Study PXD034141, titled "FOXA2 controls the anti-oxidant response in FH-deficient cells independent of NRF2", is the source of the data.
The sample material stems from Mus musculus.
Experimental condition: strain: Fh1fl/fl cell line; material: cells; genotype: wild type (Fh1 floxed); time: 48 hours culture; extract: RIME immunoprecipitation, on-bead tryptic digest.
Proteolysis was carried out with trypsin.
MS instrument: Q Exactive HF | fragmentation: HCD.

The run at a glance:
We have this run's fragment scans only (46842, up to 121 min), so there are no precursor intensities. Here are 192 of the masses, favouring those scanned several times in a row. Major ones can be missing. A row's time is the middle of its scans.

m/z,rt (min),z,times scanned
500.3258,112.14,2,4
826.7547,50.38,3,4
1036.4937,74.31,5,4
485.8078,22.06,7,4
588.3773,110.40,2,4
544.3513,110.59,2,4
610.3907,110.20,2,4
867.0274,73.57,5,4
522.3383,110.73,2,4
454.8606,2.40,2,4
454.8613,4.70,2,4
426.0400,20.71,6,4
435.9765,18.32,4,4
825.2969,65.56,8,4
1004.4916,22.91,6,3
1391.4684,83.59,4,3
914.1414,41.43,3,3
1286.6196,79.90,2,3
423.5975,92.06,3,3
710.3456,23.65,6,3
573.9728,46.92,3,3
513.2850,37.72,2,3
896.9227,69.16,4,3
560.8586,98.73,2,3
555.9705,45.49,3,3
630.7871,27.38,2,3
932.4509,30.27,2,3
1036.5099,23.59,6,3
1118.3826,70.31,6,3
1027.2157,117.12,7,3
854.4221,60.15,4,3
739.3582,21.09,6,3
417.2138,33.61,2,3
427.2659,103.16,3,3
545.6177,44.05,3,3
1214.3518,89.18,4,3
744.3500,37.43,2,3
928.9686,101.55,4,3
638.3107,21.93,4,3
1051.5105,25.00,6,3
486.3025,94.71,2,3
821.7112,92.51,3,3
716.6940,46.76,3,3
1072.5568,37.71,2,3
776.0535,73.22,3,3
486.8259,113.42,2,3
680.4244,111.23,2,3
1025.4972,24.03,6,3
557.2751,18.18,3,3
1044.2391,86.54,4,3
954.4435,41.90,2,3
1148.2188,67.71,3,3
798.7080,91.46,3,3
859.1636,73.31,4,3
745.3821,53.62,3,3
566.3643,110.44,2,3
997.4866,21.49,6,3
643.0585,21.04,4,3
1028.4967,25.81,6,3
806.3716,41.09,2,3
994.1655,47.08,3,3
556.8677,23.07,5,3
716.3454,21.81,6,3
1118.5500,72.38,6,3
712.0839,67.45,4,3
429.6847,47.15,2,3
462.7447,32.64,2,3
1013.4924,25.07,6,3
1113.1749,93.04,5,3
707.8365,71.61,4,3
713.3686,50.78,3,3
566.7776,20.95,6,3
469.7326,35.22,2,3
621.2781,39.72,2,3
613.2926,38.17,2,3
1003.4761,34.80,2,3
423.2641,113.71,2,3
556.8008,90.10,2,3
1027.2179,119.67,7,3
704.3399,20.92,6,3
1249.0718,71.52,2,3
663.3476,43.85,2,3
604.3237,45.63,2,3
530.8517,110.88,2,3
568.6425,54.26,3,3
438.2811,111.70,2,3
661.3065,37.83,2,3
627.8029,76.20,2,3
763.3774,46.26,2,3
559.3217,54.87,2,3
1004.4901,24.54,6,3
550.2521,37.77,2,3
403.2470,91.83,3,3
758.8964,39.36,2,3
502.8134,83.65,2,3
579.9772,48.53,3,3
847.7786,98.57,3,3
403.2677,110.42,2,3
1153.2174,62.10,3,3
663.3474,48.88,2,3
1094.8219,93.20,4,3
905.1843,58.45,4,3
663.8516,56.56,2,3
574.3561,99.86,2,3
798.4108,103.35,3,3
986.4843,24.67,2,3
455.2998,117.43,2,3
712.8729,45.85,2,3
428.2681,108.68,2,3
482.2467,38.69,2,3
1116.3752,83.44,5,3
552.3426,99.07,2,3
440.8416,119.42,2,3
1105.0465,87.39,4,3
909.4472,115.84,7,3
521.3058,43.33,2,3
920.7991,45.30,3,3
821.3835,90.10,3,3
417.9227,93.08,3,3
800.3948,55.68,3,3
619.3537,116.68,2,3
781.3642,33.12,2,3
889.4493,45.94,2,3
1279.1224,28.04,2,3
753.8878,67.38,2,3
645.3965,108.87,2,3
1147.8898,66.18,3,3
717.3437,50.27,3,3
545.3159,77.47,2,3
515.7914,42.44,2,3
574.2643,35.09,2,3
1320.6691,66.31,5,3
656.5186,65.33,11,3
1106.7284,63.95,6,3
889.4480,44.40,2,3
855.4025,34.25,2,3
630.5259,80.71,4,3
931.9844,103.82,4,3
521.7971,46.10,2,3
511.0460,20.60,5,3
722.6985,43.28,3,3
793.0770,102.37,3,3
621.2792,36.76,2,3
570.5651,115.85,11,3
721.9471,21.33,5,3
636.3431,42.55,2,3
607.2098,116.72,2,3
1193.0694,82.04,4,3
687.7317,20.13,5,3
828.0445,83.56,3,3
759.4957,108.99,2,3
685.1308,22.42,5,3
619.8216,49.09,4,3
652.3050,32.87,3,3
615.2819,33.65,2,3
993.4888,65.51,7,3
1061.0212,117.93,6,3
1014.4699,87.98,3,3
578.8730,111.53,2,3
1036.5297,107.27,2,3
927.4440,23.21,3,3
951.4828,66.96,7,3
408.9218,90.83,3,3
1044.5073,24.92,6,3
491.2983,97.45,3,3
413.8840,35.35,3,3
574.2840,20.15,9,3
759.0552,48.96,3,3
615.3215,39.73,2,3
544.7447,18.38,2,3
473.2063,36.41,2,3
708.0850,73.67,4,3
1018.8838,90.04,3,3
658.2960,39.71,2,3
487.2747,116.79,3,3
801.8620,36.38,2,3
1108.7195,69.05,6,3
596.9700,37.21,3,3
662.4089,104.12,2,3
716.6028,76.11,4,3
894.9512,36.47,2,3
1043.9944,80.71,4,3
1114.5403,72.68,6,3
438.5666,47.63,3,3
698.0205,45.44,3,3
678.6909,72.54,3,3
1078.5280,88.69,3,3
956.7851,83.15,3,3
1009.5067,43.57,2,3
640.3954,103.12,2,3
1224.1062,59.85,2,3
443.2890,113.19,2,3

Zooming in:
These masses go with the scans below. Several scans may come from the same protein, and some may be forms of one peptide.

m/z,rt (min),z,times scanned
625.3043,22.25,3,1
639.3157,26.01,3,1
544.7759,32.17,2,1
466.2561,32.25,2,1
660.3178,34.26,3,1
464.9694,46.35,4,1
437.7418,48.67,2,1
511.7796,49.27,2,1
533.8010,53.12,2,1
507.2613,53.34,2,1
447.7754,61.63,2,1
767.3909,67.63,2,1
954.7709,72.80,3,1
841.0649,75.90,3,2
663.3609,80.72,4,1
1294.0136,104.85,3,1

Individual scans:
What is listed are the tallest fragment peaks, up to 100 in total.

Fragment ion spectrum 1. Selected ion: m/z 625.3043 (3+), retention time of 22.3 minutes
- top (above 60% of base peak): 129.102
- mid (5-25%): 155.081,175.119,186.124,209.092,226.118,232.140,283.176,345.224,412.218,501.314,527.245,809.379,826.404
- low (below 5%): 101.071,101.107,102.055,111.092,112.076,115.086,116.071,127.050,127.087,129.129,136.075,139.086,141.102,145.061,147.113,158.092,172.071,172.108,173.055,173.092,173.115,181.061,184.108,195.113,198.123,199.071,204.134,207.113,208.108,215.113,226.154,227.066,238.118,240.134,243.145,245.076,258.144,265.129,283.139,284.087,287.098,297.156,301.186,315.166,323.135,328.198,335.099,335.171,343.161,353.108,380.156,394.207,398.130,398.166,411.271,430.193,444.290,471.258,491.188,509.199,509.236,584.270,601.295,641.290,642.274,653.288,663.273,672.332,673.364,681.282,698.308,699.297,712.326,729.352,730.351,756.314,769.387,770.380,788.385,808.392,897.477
Marked peaks: no ion series assigned
Match: not identified

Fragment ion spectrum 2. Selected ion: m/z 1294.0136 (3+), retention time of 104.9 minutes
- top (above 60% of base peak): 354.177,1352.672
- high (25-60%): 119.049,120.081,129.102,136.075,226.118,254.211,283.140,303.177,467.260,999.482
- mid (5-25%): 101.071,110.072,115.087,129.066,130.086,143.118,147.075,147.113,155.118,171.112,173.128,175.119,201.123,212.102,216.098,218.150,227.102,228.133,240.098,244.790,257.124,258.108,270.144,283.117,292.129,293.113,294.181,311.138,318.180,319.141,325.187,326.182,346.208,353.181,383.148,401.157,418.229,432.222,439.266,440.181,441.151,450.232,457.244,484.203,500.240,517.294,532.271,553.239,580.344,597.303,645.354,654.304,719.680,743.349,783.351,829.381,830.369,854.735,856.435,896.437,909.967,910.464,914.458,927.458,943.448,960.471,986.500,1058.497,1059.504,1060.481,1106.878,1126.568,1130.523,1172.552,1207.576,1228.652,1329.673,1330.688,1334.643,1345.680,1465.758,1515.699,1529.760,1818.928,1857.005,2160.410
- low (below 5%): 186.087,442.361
Marked peaks:
101.07 → Imm-Q
120.08 → Imm-F
129.10 → y1-H2O+
130.09 → y1-NH3+
136.08 → Imm-Y
143.12 → a2+
147.11 → y1+
171.11 → b2+
257.12 → int. QGA
283.14 → int. PQG
294.18 → y2+
318.18 → b3+
354.18 → int. PQGA
432.22 → b4+
457.24 → y3+
467.26 → int. PQGAI
654.30 → int. PEGIEQ
829.38 → b9-H2O+
830.37 → b9-NH3+
909.97 → y16++
910.46 → y16++ M+1
943.45 → b10-NH3+
960.47 → b10+
1126.57 → y9+
1352.67 → y11+
1465.76 → y12+
1818.93 → y16+
Match: GIFNSN[Deamidated]GGVLSSIETGVSIIIPQGAIPEGIEQEIYFK as its M+2 isotope
Conf.: 85%
Alternative assignments: something unlisted [15%]

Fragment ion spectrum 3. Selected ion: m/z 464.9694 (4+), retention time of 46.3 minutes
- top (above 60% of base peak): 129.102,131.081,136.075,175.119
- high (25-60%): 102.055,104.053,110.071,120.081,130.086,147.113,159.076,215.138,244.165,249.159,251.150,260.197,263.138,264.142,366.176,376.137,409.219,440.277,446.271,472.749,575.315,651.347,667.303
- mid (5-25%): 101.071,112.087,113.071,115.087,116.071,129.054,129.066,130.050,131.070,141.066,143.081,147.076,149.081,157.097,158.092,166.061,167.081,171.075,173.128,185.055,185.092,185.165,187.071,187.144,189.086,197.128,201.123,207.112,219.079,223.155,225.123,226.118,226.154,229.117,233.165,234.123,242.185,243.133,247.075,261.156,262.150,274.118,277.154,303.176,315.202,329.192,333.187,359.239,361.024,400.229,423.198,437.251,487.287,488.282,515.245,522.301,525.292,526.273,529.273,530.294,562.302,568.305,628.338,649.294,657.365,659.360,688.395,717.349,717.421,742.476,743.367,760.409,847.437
Marked peaks:
104.05 → Imm-M
110.07 → Imm-H
112.09 → Imm-R-NH3
120.08 → Imm-F
158.09 → y1-NH3+
175.12 → y1+
223.16 → a2+
251.15 → b2+
262.15 → y2+
366.18 → b3+
409.22 → y3+
423.20 → int. PSTH
472.75 → y8++
522.30 → y4+
649.29 → b6-H2O+
659.36 → y5+
667.30 → b6+
760.41 → y6+
847.44 → y7+
Match: LHDVSDMDPSTHIFSR
Conf.: 99%

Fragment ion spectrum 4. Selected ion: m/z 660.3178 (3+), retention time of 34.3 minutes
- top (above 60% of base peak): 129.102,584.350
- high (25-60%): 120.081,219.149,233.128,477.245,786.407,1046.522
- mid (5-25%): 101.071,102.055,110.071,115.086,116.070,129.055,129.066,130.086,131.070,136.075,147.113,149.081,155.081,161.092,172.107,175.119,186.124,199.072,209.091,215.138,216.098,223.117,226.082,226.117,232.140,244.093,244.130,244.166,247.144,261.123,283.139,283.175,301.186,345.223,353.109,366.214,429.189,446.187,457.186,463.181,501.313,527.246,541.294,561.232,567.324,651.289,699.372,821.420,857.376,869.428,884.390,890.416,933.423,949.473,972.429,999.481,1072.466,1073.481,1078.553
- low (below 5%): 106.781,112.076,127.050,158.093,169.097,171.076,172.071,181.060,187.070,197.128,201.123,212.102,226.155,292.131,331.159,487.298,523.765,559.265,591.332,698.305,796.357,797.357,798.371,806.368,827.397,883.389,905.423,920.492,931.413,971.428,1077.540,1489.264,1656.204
Marked peaks:
101.07 → Imm-Q
110.07 → Imm-H
136.08 → Imm-Y
158.09 → y1-NH3+
175.12 → y1+
283.14 → int. PGQ
292.13 → a3+
429.19 → a4+
457.19 → b4+
463.18 → int. PYSD
477.25 → int. PPPGQ
487.30 → y4+
523.77 → y9++
567.32 → y5-NH3+
584.35 → y5+
651.29 → b6+
698.31 → b13++
699.37 → y6+
786.41 → y7+
869.43 → b9-CH4SO+
905.42 → a9+
933.42 → b9+
949.47 → y8+
1046.52 → y9+
Match: M[Oxidation]TAHPPPGQPYSDPALQR
Conf.: 98%

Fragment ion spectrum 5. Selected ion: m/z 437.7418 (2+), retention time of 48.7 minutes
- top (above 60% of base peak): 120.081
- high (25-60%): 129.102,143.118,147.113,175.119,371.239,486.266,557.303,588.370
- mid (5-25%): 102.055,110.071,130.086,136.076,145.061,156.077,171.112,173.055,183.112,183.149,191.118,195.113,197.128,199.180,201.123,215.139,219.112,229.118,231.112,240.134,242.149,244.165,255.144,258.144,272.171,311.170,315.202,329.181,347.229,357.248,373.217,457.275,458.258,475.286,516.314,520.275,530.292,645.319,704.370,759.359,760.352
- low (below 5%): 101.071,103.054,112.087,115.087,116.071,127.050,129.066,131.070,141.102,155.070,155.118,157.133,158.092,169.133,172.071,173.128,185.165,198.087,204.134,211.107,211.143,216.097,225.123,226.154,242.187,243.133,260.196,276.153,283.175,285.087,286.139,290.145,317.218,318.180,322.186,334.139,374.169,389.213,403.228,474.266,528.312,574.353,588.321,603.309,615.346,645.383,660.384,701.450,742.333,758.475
Marked peaks:
112.09 → Imm-R-NH3
120.08 → Imm-F
143.12 → a2+
158.09 → y1-NH3+
171.11 → b2+
175.12 → y1+
255.14 → y2-NH3+
272.17 → y2+
286.14 → int. ADV
318.18 → b3+
334.14 → int. FAD
371.24 → y3+
389.21 → b4+
486.27 → y4+
557.30 → y5+
603.31 → b6+
704.37 → y6+
Match: GLFADVPR
Conf.: 99%
Further peaks fit a co-eluting peptide: LNDSQAPK (2+), giving y1+ 147.11, y2+ 244.17, y3+ 315.20, y5+ 530.29, y6+ 645.32, y7+ 759.36

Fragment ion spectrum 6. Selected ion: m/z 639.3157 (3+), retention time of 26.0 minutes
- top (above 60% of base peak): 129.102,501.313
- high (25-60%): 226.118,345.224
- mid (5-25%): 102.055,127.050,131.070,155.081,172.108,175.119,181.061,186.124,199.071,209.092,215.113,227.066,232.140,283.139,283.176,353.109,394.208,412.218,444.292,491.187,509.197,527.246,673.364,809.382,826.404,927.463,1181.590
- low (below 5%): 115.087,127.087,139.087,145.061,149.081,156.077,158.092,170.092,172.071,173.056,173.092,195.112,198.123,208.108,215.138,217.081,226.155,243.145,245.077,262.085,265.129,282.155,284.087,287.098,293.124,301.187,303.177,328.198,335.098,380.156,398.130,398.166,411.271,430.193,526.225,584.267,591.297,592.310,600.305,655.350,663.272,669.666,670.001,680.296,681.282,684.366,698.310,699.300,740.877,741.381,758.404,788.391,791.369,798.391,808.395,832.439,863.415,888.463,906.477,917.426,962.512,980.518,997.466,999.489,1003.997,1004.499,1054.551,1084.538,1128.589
Marked peaks: no ion series assigned
Match: no reliable match

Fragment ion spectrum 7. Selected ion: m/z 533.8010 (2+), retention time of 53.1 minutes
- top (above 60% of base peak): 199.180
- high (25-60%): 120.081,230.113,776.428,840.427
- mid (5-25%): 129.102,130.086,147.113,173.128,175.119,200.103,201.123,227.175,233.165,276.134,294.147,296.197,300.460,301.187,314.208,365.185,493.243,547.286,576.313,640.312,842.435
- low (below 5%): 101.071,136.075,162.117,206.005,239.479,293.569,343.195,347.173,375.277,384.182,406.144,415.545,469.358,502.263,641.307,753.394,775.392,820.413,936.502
Marked peaks:
101.07 → Imm-Q
120.08 → Imm-F
129.10 → y1-H2O+
130.09 → y1-NH3+
147.11 → y1+
173.13 → int. IS-CO
199.18 → a2+
200.10 → int. QA
201.12 → int. IS
227.18 → b2+
276.13 → int. FQ
294.15 → y2+
296.20 → b3-H2O+
301.19 → y3-CH4SO+
314.21 → b3+
347.17 → y3-H2O+
365.19 → y3+
493.24 → y4+
576.31 → y5-CH4SO+
640.31 → y5+
753.39 → y6+
776.43 → y7-CH4SO+
840.43 → y7+
Match: LISLFQAM[Oxidation]K
Conf.: 99%

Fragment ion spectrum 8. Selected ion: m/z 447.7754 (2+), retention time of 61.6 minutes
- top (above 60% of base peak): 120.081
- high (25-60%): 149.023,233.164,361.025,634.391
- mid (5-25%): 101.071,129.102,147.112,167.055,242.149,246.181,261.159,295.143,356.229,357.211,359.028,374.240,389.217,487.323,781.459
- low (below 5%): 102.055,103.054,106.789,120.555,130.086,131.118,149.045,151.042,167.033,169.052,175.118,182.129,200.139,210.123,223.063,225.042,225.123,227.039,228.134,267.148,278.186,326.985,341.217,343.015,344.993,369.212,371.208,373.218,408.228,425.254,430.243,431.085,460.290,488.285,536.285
Marked peaks:
101.07 → Imm-Q
120.08 → Imm-F
129.10 → y1-H2O+
130.09 → y1-NH3+
147.11 → y1+
200.14 → int. QV-CO
228.13 → int. QV
233.16 → a2+
242.15 → int. LQ
246.18 → y2+
261.16 → b2+
267.15 → int. FF-CO
295.14 → int. FF
341.22 → int. LQV
356.23 → y3-H2O+
357.21 → y3-NH3+
374.24 → y3+
389.22 → int. FLQ
408.23 → b3+
487.32 → y4+
488.29 → int. FLQV
536.29 → int. FFLQ
634.39 → y5+
781.46 → y6+
Match: LFFLQVK
Conf.: 99%

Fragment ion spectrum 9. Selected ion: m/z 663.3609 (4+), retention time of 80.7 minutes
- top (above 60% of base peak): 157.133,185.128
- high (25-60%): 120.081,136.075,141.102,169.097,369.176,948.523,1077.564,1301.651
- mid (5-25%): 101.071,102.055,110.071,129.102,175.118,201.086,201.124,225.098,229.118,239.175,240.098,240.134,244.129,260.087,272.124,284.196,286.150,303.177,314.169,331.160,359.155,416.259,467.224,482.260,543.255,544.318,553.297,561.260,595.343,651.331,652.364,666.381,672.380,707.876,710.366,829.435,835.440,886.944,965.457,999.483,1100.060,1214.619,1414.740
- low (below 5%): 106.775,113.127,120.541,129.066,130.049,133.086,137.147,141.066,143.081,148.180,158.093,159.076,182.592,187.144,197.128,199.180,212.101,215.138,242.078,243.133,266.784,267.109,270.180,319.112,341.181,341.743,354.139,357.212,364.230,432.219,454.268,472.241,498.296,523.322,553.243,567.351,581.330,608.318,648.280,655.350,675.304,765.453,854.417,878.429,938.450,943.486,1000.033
Marked peaks:
101.07 → Imm-Q
102.06 → Imm-E
110.07 → Imm-H
136.08 → Imm-Y
141.10 → int. PA-CO
143.08 → int. AA
157.13 → a2+
158.09 → y1-NH3+
169.10 → int. PA
175.12 → y1+
185.13 → b2+
197.13 → int. VP
201.09 → int. AE
201.12 → int. IS
215.14 → int. EL-CO
225.10 → int. SH
229.12 → int. LD
240.13 → int. PAA
242.08 → int. DSG-H2O
243.13 → int. EL
244.13 → int. SGV
260.09 → int. DSG
267.11 → int. HE
270.18 → int. GVI
272.12 → int. AAE
284.20 → b3+
286.15 → y2-NH3+
303.18 → y2+
314.17 → int. AEL
354.14 → int. SHE
357.21 → int. SGVI
359.16 → int. DSGV
369.18 → int. PAAE
416.26 → y3+
467.22 → int. ISHE
482.26 → int. PAAEL
523.32 → b6+
543.26 → int. HELY
544.32 → y4+
553.30 → y14+++
595.34 → int. PAAELL
651.33 → y10++
652.36 → b7+
655.35 → y5-NH3+
672.38 → y5+
707.88 → y11++
765.45 → b8+
829.44 → y14++
835.44 → y6+
878.43 → y15-NH3++
886.94 → y15++
943.49 → y16++
948.52 → y7+
1000.03 → y17++
1077.56 → y8+
1100.06 → y19++
1214.62 → y9+
1301.65 → y10+
1414.74 → y11+
Match: ALVPAAELLDSGVISHELYQQLQR
Conf.: 99%

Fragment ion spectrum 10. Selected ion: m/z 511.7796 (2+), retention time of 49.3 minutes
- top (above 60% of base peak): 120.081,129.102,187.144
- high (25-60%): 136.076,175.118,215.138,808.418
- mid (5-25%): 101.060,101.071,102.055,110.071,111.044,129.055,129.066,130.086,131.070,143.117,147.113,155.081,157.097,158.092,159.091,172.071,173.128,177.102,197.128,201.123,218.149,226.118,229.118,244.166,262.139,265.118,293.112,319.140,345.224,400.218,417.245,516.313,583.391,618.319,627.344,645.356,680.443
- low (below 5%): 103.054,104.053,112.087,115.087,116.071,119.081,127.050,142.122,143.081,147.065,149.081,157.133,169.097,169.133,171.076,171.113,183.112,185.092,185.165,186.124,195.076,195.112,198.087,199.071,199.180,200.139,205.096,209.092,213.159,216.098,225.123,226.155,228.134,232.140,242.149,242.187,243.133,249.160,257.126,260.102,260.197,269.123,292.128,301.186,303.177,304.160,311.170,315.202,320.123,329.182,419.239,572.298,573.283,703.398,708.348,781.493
Marked peaks:
102.06 → Imm-E
112.09 → Imm-R-NH3
136.08 → Imm-Y
158.09 → y1-NH3+
175.12 → y1+
187.14 → a2+
197.13 → b2-H2O+
215.14 → b2+
304.16 → y2+
400.22 → y3-NH3+
417.25 → y3+
516.31 → y4+
627.34 → y5-H2O+
645.36 → y5+
808.42 → y6+
Match: TLYEVLER
Conf.: 99%

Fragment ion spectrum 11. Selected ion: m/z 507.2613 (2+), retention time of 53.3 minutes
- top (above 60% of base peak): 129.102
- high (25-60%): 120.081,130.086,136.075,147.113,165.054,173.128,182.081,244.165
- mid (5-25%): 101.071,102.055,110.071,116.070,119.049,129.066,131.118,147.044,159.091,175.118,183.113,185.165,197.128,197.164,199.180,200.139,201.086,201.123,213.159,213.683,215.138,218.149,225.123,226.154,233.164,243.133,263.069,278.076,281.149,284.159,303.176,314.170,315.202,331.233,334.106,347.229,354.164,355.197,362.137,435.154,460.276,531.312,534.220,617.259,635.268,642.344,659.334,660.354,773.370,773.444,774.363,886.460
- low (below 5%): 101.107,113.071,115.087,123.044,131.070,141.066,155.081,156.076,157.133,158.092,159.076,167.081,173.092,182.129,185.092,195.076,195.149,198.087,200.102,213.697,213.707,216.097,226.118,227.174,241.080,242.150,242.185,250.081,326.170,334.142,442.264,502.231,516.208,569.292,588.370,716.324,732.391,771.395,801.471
Marked peaks:
101.07 → Imm-Q
101.11 → Imm-K
102.06 → Imm-E
129.10 → y1-H2O+
130.09 → y1-NH3+
147.11 → y1+
200.14 → y2-H2O+
201.12 → y2-NH3+
218.15 → y2+
241.08 → b2+
326.17 → a3+
331.23 → y3+
354.16 → b3+
442.26 → y4-H2O+
460.28 → y4+
531.31 → y5+
642.34 → y6-H2O+
660.35 → y6+
773.44 → y7+
Match: [Gln->pyro-Glu]-QELEAELAK
Conf.: 99%

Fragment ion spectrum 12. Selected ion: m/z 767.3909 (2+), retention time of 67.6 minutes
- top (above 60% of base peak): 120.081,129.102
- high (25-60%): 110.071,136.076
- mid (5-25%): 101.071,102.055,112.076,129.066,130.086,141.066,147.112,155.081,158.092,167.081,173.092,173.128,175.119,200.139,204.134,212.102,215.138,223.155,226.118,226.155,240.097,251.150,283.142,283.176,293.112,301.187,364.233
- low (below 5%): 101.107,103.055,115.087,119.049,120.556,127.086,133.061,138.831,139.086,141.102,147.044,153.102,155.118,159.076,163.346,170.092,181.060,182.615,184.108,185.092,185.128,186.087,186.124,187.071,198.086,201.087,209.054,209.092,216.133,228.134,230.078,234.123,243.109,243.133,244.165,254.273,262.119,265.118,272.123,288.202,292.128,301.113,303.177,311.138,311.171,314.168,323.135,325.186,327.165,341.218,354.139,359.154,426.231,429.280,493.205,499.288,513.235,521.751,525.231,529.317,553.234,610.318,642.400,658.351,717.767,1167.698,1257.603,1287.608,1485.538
Marked peaks: no ion series assigned
Match: none found

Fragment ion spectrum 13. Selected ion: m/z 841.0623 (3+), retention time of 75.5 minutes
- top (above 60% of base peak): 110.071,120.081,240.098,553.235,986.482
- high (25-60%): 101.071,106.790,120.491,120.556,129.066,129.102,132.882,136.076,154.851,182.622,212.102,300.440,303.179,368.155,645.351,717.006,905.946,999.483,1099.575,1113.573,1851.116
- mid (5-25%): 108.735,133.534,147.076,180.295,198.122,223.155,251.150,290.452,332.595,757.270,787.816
Marked peaks:
101.07 → a1+
129.10 → y1-H2O+
136.08 → Imm-Y
240.10 → b2-NH3+
Match: QQKYQDSLQSISTKM[Oxidation]EAMEMK as its M+1 isotope
Conf.: 25%
Alternative assignments: QQKYQDSLQSISTKMEAM[Oxidation]EMK as its M+1 isotope [15%]; QQKYQDSLQSISTKMEAMEM[Oxidation]K as its M+1 isotope [10%]; something unlisted [50%]

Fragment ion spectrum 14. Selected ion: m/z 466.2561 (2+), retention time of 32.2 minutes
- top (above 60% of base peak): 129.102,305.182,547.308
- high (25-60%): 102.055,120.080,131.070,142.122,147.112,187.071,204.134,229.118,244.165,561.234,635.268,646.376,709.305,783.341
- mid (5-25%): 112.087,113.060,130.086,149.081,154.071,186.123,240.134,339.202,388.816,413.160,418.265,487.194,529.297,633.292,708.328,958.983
Marked peaks:
102.06 → a1+
129.10 → y1-H2O+
130.09 → y1-NH3+
147.11 → y1+
186.12 → y2-H2O+
187.07 → b2+
204.13 → y2+
305.18 → y3+
418.27 → y4+
529.30 → y5-H2O+
547.31 → y5+
646.38 → y6+
Match: EGVVEITGK
Conf.: 99%

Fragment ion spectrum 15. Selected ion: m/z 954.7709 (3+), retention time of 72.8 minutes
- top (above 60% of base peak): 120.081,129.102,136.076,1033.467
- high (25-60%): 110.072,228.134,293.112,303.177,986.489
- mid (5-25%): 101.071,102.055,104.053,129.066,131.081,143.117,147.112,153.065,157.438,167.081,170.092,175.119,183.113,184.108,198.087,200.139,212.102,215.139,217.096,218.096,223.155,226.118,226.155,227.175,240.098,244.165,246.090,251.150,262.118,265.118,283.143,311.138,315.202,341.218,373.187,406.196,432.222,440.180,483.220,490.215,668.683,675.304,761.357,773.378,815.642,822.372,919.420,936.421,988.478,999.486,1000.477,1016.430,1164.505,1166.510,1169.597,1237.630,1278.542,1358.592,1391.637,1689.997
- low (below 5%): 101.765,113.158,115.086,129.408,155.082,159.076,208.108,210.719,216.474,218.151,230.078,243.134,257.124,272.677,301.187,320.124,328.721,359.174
Marked peaks:
101.07 → Imm-Q
102.06 → Imm-E
104.05 → Imm-M
120.08 → Imm-F
136.08 → Imm-Y
175.12 → y1+
262.12 → b2+
303.18 → y2+
341.22 → int. ILN
359.17 → int. LNM
373.19 → b3-NH3+
406.20 → int. YEI
432.22 → y3+
440.18 → int. FYE
675.30 → y5+
761.36 → b6+
822.37 → y6+
919.42 → b8+
936.42 → y7+
1016.43 → y8-NH3+
1033.47 → y8+
1164.51 → y9+
1278.54 → y10+
1358.59 → b11+
1391.64 → y11+
Match: FNKDQQSAFYEILNMPNFNEEQR
Conf.: 75%
Alternative assignments: something unlisted [25%]

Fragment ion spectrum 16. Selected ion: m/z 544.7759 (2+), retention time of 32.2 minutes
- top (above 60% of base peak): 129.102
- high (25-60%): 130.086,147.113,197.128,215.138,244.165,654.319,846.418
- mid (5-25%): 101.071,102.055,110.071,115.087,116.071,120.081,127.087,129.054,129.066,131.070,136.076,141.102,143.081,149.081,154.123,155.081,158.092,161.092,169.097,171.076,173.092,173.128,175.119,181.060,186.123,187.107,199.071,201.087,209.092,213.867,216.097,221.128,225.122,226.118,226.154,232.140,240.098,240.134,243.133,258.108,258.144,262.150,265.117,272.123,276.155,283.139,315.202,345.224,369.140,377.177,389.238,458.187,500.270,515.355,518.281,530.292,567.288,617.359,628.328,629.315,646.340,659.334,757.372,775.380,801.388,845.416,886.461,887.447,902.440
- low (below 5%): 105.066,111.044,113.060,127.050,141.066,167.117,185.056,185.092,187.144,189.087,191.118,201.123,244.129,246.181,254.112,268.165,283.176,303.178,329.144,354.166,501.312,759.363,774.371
Marked peaks:
101.07 → Imm-Q
102.06 → a1+
129.10 → y1-H2O+
130.09 → y1-NH3+
147.11 → y1+
215.14 → a2+
225.12 → b2-H2O+
243.13 → b2+
258.14 → y2-H2O+
276.16 → y2+
329.14 → int. AEQ
389.24 → y3+
458.19 → int. AEQE
500.27 → y4-H2O+
518.28 → y4+
628.33 → y5-H2O+
629.32 → y5-NH3+
646.34 → y5+
757.37 → y6-H2O+
775.38 → y6+
846.42 → y7+
Match: ELAEQELEK
Conf.: 99%

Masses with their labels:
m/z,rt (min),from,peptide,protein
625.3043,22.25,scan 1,no label,-
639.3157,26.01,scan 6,no label,-
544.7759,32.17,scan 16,ELAEQELEK,Plec
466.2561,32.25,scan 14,EGVVEITGK,Hspb1
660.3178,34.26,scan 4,M[Oxidation]TAHPPPGQPYSDPALQR,Mia2
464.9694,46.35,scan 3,LHDVSDMDPSTHIFSR,Tbc1d31
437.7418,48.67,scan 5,GLFADVPR,Spice1
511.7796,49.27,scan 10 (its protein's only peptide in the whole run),TLYEVLER,Syne1 (rests on one peptide)
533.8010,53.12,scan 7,LISLFQAM[Oxidation]K,Plec
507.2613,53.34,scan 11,[Gln->pyro-Glu]-QELEAELAK,Plec
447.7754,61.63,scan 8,LFFLQVK,Msn (or a close relative)
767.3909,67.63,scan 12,no label,-
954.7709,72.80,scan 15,FNKDQQSAFYEILNMPNFNEEQR (uncertain),-
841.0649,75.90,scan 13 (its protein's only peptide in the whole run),QQKYQDSLQSISTKM[Oxidation]EAMEMK as its M+1 isotope (only a guess),"Syne1, if the peptide is right (rests on one peptide)"
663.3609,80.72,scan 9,ALVPAAELLDSGVISHELYQQLQR,Plec
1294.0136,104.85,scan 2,GIFNSN[Deamidated]GGVLSSIETGVSIIIPQGAIPEGIEQEIYFK as its M+2 isotope,Tjp1

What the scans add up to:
- Scans 7, 9, 11 and 16: 4 peptides of Plectin (Plec, Q9QXS1). These scans cover residues 1833-1841, 1896-1904, 3123-3146 and 4166-4174 of its 4691 residues.